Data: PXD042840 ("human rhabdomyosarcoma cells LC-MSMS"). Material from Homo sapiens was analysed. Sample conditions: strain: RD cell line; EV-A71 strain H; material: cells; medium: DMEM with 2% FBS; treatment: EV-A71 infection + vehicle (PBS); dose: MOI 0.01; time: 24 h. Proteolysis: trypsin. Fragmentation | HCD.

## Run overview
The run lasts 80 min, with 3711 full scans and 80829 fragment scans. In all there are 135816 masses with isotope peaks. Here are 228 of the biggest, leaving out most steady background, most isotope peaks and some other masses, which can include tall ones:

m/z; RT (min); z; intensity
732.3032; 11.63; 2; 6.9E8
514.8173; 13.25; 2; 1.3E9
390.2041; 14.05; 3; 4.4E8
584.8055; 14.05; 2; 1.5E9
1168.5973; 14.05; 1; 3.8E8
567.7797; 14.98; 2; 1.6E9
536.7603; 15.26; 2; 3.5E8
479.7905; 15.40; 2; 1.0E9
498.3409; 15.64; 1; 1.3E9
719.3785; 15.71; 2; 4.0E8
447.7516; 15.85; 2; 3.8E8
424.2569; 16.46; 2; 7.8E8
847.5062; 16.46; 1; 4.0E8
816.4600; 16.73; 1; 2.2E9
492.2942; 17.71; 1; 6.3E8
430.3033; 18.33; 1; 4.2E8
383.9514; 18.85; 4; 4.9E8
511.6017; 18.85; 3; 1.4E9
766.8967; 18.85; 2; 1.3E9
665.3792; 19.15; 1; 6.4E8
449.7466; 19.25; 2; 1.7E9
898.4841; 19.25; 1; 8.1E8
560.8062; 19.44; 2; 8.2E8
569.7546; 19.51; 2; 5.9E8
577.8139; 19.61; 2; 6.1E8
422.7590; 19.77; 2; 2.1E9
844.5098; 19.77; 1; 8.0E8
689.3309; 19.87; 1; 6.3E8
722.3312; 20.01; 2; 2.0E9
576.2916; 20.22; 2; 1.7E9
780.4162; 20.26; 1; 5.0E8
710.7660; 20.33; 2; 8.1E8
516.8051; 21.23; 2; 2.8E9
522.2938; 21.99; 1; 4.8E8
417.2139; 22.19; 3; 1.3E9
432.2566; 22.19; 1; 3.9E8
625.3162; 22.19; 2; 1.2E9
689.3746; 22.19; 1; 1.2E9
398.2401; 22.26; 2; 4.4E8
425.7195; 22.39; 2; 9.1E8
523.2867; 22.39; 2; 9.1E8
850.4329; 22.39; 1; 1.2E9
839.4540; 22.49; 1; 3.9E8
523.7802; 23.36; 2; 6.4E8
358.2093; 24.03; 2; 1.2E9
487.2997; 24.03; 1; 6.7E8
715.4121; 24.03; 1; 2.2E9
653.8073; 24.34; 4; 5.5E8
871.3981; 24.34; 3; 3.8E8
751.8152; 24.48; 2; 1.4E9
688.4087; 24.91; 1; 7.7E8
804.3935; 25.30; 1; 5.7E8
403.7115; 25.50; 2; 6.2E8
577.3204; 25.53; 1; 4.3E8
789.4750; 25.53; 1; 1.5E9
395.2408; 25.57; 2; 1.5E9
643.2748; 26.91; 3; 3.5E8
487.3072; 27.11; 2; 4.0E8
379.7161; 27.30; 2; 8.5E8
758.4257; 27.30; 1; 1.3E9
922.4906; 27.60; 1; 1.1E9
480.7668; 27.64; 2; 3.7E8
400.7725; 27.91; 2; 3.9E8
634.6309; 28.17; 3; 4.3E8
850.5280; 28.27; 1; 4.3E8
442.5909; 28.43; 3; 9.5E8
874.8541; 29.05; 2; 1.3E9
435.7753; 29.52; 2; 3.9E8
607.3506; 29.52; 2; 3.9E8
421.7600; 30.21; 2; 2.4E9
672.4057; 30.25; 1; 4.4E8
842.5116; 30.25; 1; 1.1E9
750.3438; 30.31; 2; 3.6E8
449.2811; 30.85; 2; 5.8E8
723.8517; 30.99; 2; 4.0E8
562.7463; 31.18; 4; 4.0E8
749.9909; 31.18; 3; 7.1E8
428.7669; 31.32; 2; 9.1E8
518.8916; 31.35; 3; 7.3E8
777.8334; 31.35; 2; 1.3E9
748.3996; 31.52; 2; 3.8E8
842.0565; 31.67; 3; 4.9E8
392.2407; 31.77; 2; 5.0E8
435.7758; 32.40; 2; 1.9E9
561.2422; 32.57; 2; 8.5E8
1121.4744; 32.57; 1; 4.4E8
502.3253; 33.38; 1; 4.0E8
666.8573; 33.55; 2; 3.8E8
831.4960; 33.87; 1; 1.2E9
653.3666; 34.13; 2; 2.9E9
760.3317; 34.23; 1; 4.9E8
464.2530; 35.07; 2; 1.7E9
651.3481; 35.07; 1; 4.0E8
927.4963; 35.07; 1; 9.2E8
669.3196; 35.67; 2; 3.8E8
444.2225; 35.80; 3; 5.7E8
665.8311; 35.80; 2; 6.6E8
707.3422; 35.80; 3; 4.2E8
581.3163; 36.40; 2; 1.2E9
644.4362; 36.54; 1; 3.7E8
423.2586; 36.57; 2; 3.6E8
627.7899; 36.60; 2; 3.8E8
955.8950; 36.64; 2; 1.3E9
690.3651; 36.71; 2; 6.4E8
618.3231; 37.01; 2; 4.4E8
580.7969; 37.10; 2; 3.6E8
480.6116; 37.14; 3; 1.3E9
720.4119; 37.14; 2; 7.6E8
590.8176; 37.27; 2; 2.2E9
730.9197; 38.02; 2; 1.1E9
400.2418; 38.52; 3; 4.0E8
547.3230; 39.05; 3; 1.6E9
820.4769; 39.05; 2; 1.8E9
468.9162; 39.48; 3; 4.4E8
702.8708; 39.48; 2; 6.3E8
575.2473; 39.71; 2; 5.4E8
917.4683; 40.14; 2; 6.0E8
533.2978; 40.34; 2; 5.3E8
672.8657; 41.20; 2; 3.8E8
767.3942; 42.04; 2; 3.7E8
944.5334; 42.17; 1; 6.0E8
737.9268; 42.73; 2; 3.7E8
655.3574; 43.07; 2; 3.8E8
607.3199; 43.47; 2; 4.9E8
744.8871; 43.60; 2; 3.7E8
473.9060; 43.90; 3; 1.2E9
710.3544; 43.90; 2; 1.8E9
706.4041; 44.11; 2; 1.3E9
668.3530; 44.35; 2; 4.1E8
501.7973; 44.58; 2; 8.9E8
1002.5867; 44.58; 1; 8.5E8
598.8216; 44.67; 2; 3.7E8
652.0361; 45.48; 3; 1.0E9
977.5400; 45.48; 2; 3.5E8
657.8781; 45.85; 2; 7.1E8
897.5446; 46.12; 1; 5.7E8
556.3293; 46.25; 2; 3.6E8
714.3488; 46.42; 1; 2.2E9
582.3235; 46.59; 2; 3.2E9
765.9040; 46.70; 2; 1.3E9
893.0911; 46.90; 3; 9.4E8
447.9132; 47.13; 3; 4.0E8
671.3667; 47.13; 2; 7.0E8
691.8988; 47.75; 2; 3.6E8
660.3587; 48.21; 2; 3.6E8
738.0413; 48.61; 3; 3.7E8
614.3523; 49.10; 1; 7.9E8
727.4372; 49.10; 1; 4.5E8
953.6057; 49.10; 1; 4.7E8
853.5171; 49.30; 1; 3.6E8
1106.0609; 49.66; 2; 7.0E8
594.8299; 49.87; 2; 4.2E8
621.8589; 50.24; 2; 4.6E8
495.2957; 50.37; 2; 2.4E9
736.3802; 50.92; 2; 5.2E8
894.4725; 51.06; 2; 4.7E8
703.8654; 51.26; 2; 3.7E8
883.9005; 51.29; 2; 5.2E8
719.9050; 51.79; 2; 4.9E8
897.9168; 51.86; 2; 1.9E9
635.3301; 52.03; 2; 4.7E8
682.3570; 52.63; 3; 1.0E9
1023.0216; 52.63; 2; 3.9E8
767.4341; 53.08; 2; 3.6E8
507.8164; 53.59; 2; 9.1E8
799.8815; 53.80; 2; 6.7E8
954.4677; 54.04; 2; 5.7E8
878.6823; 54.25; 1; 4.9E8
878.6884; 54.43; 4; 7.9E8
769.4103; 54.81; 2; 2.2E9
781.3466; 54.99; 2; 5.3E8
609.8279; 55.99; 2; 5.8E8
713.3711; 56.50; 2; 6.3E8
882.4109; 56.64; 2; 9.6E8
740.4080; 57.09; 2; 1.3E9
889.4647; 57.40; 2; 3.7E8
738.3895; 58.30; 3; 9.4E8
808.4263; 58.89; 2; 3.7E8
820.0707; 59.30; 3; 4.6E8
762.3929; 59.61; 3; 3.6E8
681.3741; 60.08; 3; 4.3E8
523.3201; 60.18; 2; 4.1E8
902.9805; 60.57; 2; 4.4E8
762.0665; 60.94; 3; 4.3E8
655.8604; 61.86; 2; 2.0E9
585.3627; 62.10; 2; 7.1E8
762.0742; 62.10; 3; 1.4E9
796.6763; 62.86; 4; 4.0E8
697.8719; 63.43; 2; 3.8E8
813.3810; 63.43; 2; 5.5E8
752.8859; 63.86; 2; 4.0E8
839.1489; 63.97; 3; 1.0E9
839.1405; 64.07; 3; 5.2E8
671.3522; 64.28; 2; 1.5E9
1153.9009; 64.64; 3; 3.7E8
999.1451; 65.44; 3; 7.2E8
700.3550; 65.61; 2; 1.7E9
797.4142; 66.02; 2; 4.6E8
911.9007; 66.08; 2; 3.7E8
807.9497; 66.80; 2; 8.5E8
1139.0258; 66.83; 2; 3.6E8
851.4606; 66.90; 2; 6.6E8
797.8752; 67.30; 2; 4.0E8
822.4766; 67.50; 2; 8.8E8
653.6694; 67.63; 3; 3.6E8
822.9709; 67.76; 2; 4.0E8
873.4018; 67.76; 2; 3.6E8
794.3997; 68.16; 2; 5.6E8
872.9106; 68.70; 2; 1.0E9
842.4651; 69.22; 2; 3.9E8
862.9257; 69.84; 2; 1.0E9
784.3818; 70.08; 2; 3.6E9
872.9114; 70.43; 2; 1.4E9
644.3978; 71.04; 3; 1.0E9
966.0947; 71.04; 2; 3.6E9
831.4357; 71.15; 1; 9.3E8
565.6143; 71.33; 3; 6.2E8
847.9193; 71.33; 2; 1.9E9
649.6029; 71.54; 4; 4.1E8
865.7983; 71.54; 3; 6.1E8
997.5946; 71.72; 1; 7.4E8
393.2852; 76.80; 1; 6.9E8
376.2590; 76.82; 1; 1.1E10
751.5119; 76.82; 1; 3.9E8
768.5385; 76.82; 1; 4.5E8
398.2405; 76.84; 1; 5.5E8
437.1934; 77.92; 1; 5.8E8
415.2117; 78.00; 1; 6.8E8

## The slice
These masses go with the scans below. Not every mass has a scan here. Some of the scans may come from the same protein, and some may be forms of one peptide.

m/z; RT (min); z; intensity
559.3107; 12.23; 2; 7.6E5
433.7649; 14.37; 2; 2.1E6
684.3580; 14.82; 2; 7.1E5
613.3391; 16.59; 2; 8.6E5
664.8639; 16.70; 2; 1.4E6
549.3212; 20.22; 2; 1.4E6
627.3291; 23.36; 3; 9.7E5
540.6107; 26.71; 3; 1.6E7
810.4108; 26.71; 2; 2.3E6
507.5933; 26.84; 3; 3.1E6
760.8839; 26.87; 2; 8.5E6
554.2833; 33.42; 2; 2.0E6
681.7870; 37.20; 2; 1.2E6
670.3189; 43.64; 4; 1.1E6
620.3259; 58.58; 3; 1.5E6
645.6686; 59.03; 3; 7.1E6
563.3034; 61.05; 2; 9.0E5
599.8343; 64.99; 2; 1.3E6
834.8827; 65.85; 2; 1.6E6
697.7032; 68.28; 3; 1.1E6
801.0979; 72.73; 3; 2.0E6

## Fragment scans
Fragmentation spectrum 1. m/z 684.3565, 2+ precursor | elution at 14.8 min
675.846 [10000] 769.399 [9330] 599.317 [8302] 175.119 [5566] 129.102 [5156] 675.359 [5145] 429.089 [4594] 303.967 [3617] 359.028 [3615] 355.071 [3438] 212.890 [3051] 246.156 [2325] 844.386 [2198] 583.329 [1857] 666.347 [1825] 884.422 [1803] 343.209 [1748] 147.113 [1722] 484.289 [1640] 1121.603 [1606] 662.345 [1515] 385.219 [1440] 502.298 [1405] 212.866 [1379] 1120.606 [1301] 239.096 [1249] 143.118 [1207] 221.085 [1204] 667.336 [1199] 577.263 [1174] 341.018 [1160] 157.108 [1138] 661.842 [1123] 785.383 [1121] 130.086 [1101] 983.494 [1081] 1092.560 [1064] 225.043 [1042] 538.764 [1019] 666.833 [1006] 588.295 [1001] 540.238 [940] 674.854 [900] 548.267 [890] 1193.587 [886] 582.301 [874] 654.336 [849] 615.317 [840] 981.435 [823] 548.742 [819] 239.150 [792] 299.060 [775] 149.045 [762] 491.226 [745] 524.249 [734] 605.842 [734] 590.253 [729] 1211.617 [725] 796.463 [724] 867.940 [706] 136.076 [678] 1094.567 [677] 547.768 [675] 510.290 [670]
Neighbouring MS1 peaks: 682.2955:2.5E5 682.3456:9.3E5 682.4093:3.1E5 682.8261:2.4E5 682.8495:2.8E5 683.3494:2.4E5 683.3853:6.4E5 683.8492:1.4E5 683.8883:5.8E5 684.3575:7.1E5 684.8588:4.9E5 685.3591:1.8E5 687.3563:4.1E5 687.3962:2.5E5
Annotated peaks:
  175.12 y1
  583.33 y5
  769.40 y7
  884.42 y8
  983.49 y9
  1211.62 y11
  385.22 b3
  484.29 b4
  599.32 b5
  785.38 b7
  547.77 b10²⁺
  1193.59 b11
  157.11 y1-H2O
  548.27 y10-NH3²⁺
  239.15 b2-NH3
  538.76 b10-H2O²⁺
  588.30 b11-H2O²⁺
  675.36 prec-H2O²⁺
  675.85 prec-NH3²⁺
Best candidate: RVEVN[+0.9840]GEHATVR, 99%

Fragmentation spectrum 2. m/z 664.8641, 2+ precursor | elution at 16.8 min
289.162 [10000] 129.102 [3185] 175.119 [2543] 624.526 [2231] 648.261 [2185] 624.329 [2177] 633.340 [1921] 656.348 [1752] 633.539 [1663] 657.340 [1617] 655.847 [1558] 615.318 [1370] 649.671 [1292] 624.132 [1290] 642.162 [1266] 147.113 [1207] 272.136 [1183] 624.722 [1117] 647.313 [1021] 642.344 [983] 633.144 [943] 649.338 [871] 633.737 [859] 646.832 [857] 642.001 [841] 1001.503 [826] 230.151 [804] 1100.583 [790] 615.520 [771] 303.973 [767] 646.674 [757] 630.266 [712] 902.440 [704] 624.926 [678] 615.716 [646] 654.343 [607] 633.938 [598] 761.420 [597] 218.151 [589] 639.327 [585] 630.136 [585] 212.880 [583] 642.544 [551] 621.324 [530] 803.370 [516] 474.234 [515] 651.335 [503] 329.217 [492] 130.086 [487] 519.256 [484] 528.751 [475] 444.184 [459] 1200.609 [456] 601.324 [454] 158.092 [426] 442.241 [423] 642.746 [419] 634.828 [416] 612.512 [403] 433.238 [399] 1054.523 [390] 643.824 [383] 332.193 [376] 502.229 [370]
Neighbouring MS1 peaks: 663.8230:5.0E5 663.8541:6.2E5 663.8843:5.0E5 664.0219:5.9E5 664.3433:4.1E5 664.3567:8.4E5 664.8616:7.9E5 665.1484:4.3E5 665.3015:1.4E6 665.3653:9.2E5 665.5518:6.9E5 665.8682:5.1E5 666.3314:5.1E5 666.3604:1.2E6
Annotated peaks:
  147.11 y1
  332.19 y3
  433.24 y4
  761.42 y8
  1200.61 y13
  129.10 y1-H2O
  130.09 y1-NH3
  621.32 b7-H2O
  655.85 prec-H2O²⁺
  656.35 prec-NH3²⁺
Best candidate: KGPGEVAGTVTGQK, 90%

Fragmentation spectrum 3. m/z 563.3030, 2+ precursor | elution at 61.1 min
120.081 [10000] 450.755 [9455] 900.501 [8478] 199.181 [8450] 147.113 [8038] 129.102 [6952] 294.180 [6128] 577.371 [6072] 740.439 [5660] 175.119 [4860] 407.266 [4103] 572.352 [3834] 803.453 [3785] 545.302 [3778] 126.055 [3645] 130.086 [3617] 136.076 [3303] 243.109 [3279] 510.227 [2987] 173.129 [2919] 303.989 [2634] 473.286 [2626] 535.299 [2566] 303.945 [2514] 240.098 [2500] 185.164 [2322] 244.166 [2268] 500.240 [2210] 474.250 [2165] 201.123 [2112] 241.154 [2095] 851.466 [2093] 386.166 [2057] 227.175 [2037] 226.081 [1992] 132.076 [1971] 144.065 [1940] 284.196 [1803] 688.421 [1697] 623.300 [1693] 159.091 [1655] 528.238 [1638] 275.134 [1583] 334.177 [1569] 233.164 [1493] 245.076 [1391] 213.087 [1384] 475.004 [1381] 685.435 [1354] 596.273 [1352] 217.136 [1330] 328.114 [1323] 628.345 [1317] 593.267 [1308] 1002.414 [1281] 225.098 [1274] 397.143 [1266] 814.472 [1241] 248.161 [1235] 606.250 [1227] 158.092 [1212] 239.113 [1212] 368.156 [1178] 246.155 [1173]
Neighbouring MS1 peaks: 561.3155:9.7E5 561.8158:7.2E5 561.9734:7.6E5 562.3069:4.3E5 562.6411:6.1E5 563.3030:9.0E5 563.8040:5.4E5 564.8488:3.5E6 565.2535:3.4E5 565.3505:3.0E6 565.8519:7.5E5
Annotated peaks:
  147.11 y1
  294.18 y2
  407.27 y3
  577.37 y5
  740.44 y6
  144.07 b1
  386.17 b3
  606.25 b5
  129.10 y1-H2O
  130.09 y1-NH3
  851.47 y7-NH3
  240.10 b2-H2O
  368.16 b3-H2O
  284.20 GIL internal
  334.18 YGI internal
  120.08 imm F
  136.08 imm Y
Best candidate: [+42.0106]-TNQYGILFK, 99%

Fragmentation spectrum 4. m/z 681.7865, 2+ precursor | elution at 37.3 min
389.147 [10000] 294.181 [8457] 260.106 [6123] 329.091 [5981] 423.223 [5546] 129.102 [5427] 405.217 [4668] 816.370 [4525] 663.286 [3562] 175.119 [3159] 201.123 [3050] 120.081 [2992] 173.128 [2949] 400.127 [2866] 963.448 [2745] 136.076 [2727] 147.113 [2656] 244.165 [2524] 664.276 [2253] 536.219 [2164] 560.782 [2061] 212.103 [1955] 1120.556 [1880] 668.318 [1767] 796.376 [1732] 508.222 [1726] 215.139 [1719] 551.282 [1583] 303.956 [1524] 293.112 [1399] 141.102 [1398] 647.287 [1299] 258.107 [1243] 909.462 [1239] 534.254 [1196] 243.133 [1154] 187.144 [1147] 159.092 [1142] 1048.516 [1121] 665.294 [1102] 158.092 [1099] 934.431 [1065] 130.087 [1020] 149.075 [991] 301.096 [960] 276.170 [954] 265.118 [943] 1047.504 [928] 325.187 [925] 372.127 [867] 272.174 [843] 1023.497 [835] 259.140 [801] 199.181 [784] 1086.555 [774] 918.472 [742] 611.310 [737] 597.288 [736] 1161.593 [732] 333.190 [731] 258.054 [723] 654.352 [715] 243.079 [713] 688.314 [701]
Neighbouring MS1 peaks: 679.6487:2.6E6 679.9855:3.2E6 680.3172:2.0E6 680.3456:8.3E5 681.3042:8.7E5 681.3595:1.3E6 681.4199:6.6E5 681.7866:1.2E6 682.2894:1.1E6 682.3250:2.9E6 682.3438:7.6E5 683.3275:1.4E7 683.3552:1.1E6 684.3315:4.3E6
Annotated peaks:
  175.12 y1
  688.31 y5
  816.37 y7
  963.45 y8
  258.05 b2
  329.09 b3
  400.13 b4
  158.09 y1-NH3
  301.10 a3
  120.08 imm F
Best candidate: C[+57.0215]N[-17.0265]AAFGANDFHR, 65%

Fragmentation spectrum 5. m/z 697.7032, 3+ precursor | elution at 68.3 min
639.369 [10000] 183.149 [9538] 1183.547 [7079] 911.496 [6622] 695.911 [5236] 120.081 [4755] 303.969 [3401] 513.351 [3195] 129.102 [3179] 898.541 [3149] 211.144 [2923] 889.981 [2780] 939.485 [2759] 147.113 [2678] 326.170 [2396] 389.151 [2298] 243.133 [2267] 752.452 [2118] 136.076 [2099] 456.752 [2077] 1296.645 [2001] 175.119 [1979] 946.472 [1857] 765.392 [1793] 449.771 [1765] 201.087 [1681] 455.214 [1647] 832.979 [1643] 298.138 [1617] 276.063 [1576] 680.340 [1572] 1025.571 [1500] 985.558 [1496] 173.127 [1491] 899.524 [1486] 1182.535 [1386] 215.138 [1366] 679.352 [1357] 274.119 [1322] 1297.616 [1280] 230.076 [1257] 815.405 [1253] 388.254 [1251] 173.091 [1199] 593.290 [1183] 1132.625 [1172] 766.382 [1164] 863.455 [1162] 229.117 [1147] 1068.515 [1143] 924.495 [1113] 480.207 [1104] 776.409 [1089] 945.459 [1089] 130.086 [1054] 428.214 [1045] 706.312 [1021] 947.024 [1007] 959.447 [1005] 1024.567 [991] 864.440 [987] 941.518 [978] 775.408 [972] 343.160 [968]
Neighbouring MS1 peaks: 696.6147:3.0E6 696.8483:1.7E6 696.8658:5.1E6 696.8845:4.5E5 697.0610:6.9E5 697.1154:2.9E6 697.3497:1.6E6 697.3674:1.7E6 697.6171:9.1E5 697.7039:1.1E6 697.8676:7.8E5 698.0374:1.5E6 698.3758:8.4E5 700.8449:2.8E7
Annotated peaks:
  147.11 y1
  388.25 y3
  898.54 y8
  449.77 y8²⁺
  985.56 y9
  1132.63 y10
  706.31 b5
  959.45 b8
  129.10 y1-H2O
  130.09 y1-NH3
  120.08 imm F
  136.08 imm Y
Best candidate: LWYENPGVFSPAQLTQIK, 90%

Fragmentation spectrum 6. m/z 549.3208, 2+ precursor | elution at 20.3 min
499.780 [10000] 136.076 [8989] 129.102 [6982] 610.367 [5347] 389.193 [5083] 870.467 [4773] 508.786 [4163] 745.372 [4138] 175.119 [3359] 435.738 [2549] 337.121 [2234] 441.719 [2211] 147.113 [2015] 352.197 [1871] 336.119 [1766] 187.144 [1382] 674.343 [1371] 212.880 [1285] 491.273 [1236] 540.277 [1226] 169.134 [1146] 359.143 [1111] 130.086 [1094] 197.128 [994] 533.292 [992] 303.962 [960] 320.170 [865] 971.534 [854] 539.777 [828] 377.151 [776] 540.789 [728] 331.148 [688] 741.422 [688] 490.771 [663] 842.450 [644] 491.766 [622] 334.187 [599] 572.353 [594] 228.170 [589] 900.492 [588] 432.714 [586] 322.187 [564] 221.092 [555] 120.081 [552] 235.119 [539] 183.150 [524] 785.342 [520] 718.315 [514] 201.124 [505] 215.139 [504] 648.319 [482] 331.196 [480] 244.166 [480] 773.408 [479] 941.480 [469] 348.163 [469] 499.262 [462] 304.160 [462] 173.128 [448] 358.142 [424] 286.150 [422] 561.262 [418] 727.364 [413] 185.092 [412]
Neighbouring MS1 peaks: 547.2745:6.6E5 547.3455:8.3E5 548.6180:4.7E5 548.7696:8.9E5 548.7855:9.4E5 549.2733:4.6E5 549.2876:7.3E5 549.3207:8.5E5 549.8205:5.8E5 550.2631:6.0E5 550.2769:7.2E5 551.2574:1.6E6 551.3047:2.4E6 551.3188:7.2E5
Annotated peaks:
  175.12 y1
  304.16 y2
  561.26 y4
  674.34 y5
  773.41 y6
  870.47 y7
  435.74 y7²⁺
  228.17 b2
  286.15 y2-H2O
Best candidate: KVPVIQEER, 90%
Likely co-fragmented peptide: TLHPDLGTDK [z=2] - y1 147.11, b2 215.14, b3 352.20, y5 533.29, y6 648.32, y7 745.37

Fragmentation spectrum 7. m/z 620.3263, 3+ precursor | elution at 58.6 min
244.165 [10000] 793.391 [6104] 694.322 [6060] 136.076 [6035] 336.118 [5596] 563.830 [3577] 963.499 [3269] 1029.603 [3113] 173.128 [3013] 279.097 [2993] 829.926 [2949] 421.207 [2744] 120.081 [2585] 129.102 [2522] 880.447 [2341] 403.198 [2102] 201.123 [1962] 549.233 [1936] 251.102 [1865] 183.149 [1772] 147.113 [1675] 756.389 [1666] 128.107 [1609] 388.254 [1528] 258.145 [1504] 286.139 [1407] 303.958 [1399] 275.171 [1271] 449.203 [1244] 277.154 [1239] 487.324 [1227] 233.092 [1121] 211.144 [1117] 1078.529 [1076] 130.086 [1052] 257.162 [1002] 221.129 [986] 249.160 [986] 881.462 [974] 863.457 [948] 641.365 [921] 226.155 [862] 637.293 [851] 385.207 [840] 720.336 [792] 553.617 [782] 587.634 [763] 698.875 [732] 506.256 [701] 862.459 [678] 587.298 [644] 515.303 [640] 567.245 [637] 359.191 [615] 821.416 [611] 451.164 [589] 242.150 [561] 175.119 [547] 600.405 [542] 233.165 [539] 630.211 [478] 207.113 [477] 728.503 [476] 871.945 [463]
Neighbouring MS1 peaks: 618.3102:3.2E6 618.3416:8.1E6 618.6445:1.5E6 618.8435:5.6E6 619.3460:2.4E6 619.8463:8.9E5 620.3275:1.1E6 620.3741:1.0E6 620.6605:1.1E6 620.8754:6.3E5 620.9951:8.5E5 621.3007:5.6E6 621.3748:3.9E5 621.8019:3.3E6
Annotated peaks:
  147.11 y1
  275.17 y2
  388.25 y3
  487.32 y4
  244.17 y4²⁺
  600.41 y5
  728.50 y6
  641.37 y11²⁺
  698.88 y12²⁺
  756.39 y13²⁺
  829.93 y14²⁺
  553.62 y14³⁺
  880.45 y15²⁺
  587.30 y15³⁺
  201.12 b2
  129.10 y1-H2O
  130.09 y1-NH3
  257.16 y2-H2O
  258.15 y2-NH3
  563.83 y10-H2O²⁺
  821.42 y14-NH3²⁺
  173.13 a2
  120.08 imm F
  587.63 y15³⁺ M+1
Best candidate: VTFDDHDSVDKIVIQK, 99%

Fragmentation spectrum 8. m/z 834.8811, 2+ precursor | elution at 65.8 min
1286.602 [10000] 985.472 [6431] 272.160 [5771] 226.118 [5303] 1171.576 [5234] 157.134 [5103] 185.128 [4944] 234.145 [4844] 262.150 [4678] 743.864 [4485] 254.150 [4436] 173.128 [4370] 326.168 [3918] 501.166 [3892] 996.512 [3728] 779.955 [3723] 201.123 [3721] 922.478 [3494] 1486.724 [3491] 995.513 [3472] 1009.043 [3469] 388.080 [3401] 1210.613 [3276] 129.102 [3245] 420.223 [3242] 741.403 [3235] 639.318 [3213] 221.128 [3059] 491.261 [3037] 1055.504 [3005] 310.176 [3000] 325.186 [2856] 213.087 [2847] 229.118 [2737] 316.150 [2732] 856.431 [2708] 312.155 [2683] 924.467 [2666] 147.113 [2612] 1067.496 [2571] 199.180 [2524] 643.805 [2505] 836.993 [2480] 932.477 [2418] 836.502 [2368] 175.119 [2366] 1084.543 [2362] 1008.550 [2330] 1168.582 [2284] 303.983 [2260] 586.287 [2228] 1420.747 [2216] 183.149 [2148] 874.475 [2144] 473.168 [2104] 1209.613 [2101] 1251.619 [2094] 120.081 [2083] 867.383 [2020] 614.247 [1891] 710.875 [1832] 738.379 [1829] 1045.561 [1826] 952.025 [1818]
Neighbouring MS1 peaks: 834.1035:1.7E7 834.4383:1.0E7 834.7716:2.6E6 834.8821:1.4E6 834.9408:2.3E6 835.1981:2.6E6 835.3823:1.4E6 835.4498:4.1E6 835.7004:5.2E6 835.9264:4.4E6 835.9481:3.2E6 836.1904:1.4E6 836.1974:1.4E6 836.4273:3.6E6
Annotated peaks:
  147.11 y1
  310.18 y2
  924.47 y7
  1055.50 y8
  1168.58 y9
  388.08 b3
  501.17 b4
  614.25 b5
  129.10 y1-H2O
  473.17 a4
Best candidate: C[+39.9949]DEILMEEIKDYK, 40%

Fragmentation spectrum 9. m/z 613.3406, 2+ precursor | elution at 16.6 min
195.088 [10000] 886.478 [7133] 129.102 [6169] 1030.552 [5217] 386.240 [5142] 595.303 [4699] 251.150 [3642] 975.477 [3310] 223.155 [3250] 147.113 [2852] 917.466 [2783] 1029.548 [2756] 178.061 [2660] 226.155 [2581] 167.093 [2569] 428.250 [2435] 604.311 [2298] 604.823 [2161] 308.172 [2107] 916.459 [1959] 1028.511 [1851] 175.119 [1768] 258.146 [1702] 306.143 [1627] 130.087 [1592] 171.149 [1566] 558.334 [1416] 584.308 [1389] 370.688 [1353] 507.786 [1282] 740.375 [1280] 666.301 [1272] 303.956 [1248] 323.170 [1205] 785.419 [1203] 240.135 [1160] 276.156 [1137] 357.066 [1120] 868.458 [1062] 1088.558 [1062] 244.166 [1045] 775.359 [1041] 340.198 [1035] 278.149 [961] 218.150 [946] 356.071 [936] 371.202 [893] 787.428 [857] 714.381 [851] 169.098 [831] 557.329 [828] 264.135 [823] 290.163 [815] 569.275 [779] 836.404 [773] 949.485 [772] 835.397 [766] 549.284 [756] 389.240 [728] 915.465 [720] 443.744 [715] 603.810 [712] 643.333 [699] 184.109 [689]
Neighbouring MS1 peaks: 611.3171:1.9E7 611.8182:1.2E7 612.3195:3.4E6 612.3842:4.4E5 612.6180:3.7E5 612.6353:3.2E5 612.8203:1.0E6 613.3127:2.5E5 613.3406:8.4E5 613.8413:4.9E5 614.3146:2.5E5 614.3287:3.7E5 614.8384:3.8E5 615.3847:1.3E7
Annotated peaks:
  147.11 y1
  371.20 y3
  886.48 y8
  443.74 y8²⁺
  507.79 y9²⁺
  340.20 b3
  129.10 y1-H2O
  130.09 y1-NH3
  868.46 y8-H2O
  323.17 b3-NH3
  184.11 a2
  604.82 prec-NH3²⁺
Best candidate: NPKPATVFSHK, 90%

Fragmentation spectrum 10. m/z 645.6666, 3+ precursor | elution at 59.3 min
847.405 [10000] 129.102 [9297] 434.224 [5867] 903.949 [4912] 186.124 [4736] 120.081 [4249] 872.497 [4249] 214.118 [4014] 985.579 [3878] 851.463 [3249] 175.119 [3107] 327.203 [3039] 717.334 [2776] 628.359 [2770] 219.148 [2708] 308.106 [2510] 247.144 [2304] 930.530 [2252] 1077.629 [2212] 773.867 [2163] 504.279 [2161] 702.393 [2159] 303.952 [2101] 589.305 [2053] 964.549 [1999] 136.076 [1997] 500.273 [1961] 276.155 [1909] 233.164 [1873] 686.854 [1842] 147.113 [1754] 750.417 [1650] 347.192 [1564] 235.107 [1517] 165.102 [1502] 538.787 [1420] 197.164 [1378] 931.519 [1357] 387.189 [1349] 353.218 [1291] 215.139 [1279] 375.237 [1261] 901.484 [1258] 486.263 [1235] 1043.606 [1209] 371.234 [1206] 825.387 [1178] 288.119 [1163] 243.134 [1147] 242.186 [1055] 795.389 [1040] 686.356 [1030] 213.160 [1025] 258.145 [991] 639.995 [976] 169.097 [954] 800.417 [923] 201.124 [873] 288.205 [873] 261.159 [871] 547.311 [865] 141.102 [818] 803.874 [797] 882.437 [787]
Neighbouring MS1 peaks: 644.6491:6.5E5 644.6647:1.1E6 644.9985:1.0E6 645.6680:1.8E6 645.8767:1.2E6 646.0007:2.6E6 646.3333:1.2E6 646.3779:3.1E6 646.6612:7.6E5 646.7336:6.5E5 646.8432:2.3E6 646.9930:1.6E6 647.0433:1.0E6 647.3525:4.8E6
Annotated peaks:
  175.12 y1
  288.21 y2
  375.24 y3
  504.28 y4
  717.33 y13²⁺
  773.87 y14²⁺
  847.41 y15²⁺
  903.95 y16²⁺
  242.19 b2
  486.26 y4-H2O
  186.12 b3-H2O²⁺
  640.00 prec-NH3³⁺
  258.15 GLS internal
  120.08 imm F
Best candidate: KLFIGGLSFETTDESLR and a sodium ion in place of a proton (+21.982 Da), position not fixed by the fragments, 90%

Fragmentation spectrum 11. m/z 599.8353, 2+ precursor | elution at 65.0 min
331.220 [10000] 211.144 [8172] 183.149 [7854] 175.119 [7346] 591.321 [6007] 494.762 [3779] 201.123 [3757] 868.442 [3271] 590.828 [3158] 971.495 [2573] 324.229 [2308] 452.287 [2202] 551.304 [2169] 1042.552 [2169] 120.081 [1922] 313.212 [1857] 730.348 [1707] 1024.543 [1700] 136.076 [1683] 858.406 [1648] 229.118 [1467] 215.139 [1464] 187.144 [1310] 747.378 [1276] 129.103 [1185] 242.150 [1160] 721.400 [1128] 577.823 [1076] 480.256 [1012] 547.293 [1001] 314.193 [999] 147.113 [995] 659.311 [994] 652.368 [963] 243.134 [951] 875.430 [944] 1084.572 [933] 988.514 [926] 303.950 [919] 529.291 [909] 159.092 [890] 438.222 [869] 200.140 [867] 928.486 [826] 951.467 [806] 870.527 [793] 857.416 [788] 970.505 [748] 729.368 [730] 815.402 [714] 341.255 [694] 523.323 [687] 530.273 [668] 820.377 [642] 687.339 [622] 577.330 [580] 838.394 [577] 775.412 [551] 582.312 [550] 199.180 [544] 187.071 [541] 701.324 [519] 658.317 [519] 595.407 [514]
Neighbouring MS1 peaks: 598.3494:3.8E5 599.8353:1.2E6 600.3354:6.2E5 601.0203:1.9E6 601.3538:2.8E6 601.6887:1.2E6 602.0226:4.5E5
Annotated peaks:
  175.12 y1
  331.22 y2
  547.29 y4
  747.38 y6
  875.43 y7
  438.22 y7²⁺
  988.51 y8
  494.76 y8²⁺
  551.30 y9²⁺
  211.14 b2
  324.23 b3
  452.29 b4
  523.32 b5
  652.37 b6
  868.44 b8
  1024.54 b9
  313.21 y2-H2O
  314.19 y2-NH3
  530.27 y4-NH3
  659.31 y5-NH3
  729.37 y6-H2O
  730.35 y6-NH3
  857.42 y7-H2O
  858.41 y7-NH3
  970.51 y8-H2O
  971.50 y8-NH3
  1084.57 y9-NH3
  183.15 a2
  590.83 prec-H2O²⁺
  591.32 prec-NH3²⁺
  242.15 LQ internal
Best candidate: PLLQAETDRR, 99%

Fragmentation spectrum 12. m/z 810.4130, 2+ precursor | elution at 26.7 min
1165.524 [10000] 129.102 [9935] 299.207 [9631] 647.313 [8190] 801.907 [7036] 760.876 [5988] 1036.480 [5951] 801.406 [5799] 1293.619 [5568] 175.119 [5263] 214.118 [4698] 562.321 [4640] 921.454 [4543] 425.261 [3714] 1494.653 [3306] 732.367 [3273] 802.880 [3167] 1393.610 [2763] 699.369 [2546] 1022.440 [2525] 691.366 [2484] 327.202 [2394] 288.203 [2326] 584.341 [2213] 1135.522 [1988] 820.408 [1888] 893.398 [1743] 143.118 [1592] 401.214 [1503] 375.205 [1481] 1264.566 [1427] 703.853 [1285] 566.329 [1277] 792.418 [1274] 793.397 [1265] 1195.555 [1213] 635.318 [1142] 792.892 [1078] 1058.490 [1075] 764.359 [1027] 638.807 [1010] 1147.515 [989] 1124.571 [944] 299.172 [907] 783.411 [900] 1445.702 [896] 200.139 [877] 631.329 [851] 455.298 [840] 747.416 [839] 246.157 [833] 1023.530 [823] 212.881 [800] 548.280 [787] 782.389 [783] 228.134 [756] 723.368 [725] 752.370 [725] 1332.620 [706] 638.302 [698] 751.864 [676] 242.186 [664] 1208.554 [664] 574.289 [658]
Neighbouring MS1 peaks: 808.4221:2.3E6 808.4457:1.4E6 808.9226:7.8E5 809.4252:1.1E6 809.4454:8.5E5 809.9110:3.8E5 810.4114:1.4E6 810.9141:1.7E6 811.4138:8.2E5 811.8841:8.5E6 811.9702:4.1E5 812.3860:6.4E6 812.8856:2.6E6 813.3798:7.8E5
Annotated peaks:
  175.12 y1
  288.20 y2
  425.26 y3
  562.32 y4
  691.37 y5
  820.41 y6
  921.45 y7
  1036.48 y8
  1165.52 y9
  1293.62 y10
  647.31 y10²⁺
  703.85 y11²⁺
  732.37 y12²⁺
  760.88 y13²⁺
  214.12 b3
  327.20 b4
  455.30 b5
  584.34 b6
  699.37 b7
  1195.56 b11
  1332.62 b12
  1445.70 b13
  1147.52 y9-H2O
  638.30 y10-H2O²⁺
  751.86 y13-H2O²⁺
  752.37 y13-NH3²⁺
  566.33 b6-H2O
  129.10 a2
  299.21 a4
  801.41 prec-H2O²⁺
  228.13 GGI internal
  242.19 IK internal
  638.81 y10-H2O²⁺ M+1
  801.91 prec-H2O²⁺ M+1
Best candidate: VGGIKEDTEEHHLR, 99%

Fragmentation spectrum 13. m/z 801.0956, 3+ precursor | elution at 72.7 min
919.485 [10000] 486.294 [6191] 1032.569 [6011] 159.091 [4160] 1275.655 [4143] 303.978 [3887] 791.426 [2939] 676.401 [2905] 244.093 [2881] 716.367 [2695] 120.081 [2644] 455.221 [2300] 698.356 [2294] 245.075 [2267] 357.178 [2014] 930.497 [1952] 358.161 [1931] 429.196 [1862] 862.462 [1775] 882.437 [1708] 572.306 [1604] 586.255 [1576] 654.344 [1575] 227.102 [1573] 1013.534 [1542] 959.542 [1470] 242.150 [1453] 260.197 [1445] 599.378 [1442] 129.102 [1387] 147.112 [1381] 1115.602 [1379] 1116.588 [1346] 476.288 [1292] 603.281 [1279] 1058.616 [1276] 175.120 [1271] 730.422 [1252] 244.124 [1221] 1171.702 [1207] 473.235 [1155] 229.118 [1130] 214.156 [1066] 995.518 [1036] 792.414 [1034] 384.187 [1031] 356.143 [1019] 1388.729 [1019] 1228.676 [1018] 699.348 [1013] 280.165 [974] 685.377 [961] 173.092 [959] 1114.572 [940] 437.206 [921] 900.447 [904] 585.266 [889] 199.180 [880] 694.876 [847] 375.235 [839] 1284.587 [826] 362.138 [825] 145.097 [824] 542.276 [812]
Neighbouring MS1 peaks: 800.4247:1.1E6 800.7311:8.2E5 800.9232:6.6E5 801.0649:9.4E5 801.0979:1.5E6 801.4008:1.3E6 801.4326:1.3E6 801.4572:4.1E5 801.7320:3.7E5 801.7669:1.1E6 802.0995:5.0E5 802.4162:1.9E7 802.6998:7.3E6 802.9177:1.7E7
Annotated peaks:
  175.12 y1
  375.24 y3
  476.29 y4
  676.40 y6
  791.43 y7
  862.46 y8
  919.49 y9
  1032.57 y10
  1275.66 y12
  1388.73 y13
  694.88 y13²⁺
  242.15 b2
  603.28 b5
  716.37 b6
  900.45 b8
  1013.53 b9
  572.31 y11-NH3²⁺
  585.27 b5-H2O
  586.26 b5-NH3
  698.36 b6-H2O
  882.44 b8-H2O
  995.52 b9-H2O
  214.16 a2
  229.12 LN[+0.9840] internal
  244.09 N[+0.9840]Q internal
  357.18 LN[+0.9840]Q internal
  362.14 TEM internal
  654.34 PSILN[+0.9840]Q internal
Best candidate: QLTEMLPSILN[+0.9840]QLGADSLTSLR, 95%

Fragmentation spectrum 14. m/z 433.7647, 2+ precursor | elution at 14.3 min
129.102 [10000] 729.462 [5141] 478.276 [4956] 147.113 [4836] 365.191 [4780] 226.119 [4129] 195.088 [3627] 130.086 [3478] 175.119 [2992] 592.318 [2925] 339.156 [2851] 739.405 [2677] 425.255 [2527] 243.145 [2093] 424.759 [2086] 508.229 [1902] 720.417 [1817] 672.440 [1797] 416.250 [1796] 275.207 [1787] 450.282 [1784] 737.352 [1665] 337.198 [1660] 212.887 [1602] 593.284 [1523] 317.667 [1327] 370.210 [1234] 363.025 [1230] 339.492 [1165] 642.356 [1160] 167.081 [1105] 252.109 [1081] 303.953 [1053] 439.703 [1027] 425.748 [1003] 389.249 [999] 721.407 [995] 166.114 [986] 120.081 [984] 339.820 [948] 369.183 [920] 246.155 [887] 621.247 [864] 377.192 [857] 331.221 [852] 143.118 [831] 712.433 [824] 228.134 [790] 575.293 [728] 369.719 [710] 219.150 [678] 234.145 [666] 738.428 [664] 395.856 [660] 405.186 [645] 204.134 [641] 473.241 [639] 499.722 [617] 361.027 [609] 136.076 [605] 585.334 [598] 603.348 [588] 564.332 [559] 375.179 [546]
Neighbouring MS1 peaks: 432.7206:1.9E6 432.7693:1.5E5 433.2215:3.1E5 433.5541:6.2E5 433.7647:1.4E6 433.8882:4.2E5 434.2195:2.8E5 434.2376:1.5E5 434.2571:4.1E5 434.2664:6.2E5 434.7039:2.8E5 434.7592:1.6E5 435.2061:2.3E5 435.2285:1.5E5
Annotated peaks:
  147.11 y1
  275.21 y2
  729.46 y6
  365.19 b3
  592.32 b5
  720.42 b6
  129.10 y1-H2O
  130.09 y1-NH3
  712.43 y6-NH3
  575.29 b5-NH3
  337.20 a3
  424.76 prec-H2O²⁺
  425.26 prec-NH3²⁺
Best candidate: HINNLKK, 80%; alternatively HINLNKK, 10%
The order of two neighbouring residues is in doubt.

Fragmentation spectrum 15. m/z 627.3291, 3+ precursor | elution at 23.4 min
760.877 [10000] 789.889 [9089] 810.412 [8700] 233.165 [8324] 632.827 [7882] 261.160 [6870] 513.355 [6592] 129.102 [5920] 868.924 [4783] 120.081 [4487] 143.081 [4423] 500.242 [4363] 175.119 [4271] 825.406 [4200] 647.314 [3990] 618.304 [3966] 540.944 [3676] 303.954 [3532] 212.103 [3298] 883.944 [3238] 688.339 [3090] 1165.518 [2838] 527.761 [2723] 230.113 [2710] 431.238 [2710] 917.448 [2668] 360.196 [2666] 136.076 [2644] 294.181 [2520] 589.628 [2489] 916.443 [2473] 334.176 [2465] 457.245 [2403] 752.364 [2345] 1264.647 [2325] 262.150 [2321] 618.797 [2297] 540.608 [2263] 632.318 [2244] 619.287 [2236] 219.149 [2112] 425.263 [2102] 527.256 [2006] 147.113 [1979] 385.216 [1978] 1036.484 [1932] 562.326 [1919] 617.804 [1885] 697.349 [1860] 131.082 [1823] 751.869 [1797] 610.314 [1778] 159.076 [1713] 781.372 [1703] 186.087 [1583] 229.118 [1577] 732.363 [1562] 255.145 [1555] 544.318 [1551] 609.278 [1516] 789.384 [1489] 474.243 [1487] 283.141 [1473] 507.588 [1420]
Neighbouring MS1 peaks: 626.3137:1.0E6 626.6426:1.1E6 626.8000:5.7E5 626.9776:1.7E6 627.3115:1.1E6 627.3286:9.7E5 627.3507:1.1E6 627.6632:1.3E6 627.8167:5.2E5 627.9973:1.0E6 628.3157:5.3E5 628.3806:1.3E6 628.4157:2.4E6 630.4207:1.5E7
Annotated peaks:
  175.12 y1
  425.26 y3
  562.33 y4
  1036.48 y8
  1165.52 y9
  647.31 y10²⁺
  732.36 y12²⁺
  760.88 y13²⁺
  507.59 y13³⁺
  810.41 y14²⁺
  540.61 y14³⁺
  883.94 y15²⁺
  589.63 y15³⁺
  261.16 b2
  751.87 y13-H2O²⁺
  752.36 y13-NH3²⁺
  233.17 a2
  120.08 imm F
  540.94 y14³⁺ M+1
Best candidate: IFVGGIKEDTEEHHLR, 50%; alternatively LFVGGIKEDTEEHHLR, 50%
Mass alone cannot separate the I and L versions.
Likely co-fragmented peptide: AASAGQEPLHNEELAGAGR [z=3] - b2 143.08, b3 230.11, y5 431.24, y6 544.32, b9 825.41, y9 916.44

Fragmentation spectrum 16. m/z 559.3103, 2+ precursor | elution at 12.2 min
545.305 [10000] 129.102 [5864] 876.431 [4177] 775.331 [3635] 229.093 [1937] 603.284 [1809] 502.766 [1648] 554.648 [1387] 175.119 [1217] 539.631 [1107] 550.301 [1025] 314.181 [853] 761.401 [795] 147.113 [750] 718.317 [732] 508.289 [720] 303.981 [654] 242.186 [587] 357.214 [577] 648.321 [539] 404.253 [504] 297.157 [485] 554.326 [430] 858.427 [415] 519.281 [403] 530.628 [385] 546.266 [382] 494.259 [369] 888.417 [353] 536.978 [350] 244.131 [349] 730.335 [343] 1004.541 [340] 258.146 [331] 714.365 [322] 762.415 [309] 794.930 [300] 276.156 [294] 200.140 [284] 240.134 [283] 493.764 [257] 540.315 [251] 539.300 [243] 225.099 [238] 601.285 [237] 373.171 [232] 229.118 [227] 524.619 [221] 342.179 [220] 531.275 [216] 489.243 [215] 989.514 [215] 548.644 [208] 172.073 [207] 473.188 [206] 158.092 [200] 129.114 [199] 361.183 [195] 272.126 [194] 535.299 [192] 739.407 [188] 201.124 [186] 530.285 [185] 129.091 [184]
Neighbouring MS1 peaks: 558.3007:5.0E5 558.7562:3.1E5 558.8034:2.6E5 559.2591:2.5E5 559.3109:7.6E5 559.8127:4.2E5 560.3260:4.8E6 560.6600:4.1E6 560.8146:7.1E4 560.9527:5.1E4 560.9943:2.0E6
Annotated peaks:
  147.11 y1
  276.16 y2
  404.25 y3
  519.28 y4
  648.32 y5
  761.40 y6
  876.43 y7
  502.77 y8²⁺
  242.19 b2
  357.21 b3
  714.37 b6
  129.10 y1-H2O
  258.15 y2-H2O
  858.43 y7-H2O
  493.76 y8-H2O²⁺
  494.26 y8-NH3²⁺
  550.30 prec-H2O²⁺
  373.17 EDK internal
  473.19 DLED internal
Best candidate: LKDLEDKEK, 99%
Likely co-fragmented peptide: GGNIGDGGGAADR [z=2] - y1 175.12, b3 229.09, b4 342.18, y3 361.18, y5 489.24, y6 546.27, y7 603.28, y8 718.32, y9 775.33, y10 888.42

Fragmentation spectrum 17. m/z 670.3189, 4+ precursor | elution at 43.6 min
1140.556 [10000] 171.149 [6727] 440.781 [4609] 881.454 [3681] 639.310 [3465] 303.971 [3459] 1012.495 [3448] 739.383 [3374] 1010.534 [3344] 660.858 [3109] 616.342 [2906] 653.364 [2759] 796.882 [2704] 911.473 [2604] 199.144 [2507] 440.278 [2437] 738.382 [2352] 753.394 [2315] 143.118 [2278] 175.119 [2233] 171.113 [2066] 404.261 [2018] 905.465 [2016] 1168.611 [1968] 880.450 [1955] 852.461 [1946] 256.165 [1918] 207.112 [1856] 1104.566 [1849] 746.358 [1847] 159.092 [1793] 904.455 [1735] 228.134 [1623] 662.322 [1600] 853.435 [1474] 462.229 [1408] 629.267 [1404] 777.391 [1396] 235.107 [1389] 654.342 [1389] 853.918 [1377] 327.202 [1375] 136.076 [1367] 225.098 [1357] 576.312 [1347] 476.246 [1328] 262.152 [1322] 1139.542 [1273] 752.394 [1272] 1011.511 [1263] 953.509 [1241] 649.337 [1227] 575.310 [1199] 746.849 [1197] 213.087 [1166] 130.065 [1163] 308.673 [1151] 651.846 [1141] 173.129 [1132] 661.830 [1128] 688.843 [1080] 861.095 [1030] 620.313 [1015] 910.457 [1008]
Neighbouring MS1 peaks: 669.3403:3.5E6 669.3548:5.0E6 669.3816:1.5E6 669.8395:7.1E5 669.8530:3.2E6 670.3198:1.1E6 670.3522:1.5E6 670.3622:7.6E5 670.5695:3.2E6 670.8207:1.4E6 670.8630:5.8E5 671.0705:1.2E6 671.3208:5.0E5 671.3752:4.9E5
Annotated peaks:
  175.12 y1
  404.26 y3
  616.34 y5
  308.67 y5²⁺
  688.84 y11²⁺
  746.36 y12²⁺
  796.88 y13²⁺
  225.10 b2
  629.27 b5
  159.09 imm W
Best candidate: SHFEQWGTLTDC[+57.0215]VVMRDPN[+0.9840]TKR, 90%

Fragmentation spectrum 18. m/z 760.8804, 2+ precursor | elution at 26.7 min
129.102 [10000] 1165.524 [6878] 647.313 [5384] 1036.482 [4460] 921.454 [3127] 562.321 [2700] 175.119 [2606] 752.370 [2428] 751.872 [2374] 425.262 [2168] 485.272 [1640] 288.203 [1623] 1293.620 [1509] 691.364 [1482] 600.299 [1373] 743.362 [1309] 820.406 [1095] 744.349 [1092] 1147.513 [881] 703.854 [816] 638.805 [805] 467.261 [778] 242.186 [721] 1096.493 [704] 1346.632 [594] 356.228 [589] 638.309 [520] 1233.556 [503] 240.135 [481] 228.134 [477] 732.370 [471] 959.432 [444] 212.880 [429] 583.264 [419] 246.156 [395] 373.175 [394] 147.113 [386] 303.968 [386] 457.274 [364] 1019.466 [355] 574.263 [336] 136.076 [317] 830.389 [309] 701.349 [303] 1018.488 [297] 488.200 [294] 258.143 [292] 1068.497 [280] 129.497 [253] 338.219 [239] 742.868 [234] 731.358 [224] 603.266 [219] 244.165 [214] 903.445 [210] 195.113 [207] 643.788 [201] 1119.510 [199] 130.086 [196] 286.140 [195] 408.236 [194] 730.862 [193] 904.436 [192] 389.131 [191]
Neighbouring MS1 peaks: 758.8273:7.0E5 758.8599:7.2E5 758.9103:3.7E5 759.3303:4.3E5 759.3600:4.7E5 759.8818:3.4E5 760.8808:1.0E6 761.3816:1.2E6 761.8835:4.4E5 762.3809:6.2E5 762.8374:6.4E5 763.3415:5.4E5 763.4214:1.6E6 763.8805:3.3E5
Against scan 12, the neutral mass is about 99.07 Da lighter. The peaks in common include that scan's y6, y7, y8, y9, y10, y10²⁺, y11²⁺ and y12²⁺. Moved by the same mass: scan 12's b4 to 228.13 (b3 here), b5 to 356.23 (b4 here), b6 to 485.27 (b5 here), b7 to 600.30 (b6 here), b11 to 1096.49 (b10 here).
Annotated peaks:
  175.12 y1
  288.20 y2
  425.26 y3
  562.32 y4
  691.36 y5
  820.41 y6
  921.45 y7
  1036.48 y8
  1165.52 y9
  583.26 y9²⁺
  1293.62 y10
  647.31 y10²⁺
  703.85 y11²⁺
  732.37 y12²⁺
  228.13 b3
  356.23 b4
  485.27 b5
  600.30 b6
  701.35 b7
  830.39 b8
  959.43 b9
  1096.49 b10
  1233.56 b11
  1346.63 b12
  408.24 y3-NH3
  903.45 y7-H2O
  904.44 y7-NH3
  1147.51 y9-H2O
  574.26 y9-H2O²⁺
  638.31 y10-H2O²⁺
  638.81 y10-NH3²⁺
  338.22 b4-H2O
  467.26 b5-H2O
  457.27 a5
  1068.50 a10
  751.87 prec-H2O²⁺
  752.37 prec-NH3²⁺
  240.14 KE-H2O internal
  242.19 IK internal
  258.14 KE internal
Best candidate: GGIKEDTEEHHLR, 99%

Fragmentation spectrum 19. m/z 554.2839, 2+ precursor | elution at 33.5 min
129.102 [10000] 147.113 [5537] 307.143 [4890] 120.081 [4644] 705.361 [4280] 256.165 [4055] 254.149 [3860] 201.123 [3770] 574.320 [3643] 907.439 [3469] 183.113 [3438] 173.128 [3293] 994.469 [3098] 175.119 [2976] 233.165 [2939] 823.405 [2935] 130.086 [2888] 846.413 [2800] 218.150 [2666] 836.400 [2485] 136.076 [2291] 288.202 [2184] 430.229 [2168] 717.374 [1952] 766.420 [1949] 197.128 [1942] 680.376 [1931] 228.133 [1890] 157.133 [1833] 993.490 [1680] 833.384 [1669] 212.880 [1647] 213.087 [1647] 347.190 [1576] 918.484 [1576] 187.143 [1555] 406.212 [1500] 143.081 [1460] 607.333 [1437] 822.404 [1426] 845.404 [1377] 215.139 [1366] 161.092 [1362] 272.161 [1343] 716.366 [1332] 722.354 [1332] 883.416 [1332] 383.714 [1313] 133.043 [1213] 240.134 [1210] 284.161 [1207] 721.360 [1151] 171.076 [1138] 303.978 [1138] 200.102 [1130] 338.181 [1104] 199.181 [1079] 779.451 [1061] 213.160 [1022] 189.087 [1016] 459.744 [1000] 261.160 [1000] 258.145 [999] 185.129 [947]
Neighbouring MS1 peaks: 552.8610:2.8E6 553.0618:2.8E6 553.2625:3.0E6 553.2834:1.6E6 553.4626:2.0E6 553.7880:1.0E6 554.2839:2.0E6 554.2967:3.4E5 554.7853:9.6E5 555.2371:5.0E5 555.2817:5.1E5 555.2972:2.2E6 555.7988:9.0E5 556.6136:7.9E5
Annotated peaks:
  147.11 y1
  347.19 y3
  574.32 y6
  705.36 y7
  836.40 y8
  907.44 y9
  994.47 y10
  201.12 b2
  272.16 b3
  129.10 y1-H2O
  130.09 y1-NH3
  258.15 y2-H2O
  183.11 b2-H2O
  254.15 b3-H2O
  173.13 a2
  228.13 GAV internal
Best candidate: LSAMMGAVAEK, 99%

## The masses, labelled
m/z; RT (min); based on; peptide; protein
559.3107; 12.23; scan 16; LKDLEDKEK; RNF20
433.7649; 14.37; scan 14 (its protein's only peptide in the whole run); HINNLKK (uncertain); CEP85, if the peptide is right (rests on one peptide)
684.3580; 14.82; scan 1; RVEVN[+0.9840]GEHATVR; TBCE
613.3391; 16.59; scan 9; NPKPATVFSHK; PIGK
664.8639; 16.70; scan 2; KGPGEVAGTVTGQK; METTL3
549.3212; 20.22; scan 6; KVPVIQEER; NSMCE4A
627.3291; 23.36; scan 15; IFVGGIKEDTEEHHLR (I or L uncertain); HNRNPA1 (or a close relative)
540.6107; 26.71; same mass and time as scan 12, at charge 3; VGGIKEDTEEHHLR; HNRNPA1 (or a close relative)
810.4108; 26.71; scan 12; VGGIKEDTEEHHLR; HNRNPA1 (or a close relative)
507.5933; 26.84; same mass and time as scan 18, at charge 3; GGIKEDTEEHHLR; HNRNPA1 (or a close relative)
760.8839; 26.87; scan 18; GGIKEDTEEHHLR; HNRNPA1 (or a close relative)
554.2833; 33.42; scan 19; LSAMMGAVAEK; METTL3
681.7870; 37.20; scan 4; C[+57.0215]N[-17.0265]AAFGANDFHR (uncertain); RNF20, if the peptide is right
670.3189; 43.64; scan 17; SHFEQWGTLTDC[+57.0215]VVMRDPN[+0.9840]TKR; HNRNPA1 (or a close relative)
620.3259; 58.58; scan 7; VTFDDHDSVDKIVIQK; HNRNPA1 (or a close relative)
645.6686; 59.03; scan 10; KLFIGGLSFETTDESLR, carrying a sodium ion in place of a proton (+21.982 Da) at an undetermined site; HNRNPA1 (or a close relative)
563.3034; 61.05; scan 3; [+42.0106]-TNQYGILFK; SKIC8
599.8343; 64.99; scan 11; PLLQAETDRR; NDUFA13
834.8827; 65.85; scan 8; C[+39.9949]DEILMEEIKDYK (only a guess); RNF20, if the peptide is right
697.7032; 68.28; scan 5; LWYENPGVFSPAQLTQIK; PXDN
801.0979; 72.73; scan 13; QLTEMLPSILN[+0.9840]QLGADSLTSLR; BTF3

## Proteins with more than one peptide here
- Scans 2 and 19: 2 peptides of N(6)-adenosine-methyltransferase catalytic subunit METTL3 (METTL3, Q86U44). These scans cover residues 153-177 of its 580 residues.
- Scans 7, 10, 12, 15, 17 and 18: 6 peptides of Heterogeneous nuclear ribonucleoprotein A1 (HNRNPA1, P09651). These scans cover residues 15-53, 107-122 and 151-166 of its 372 residues. Each could also come from a close relative.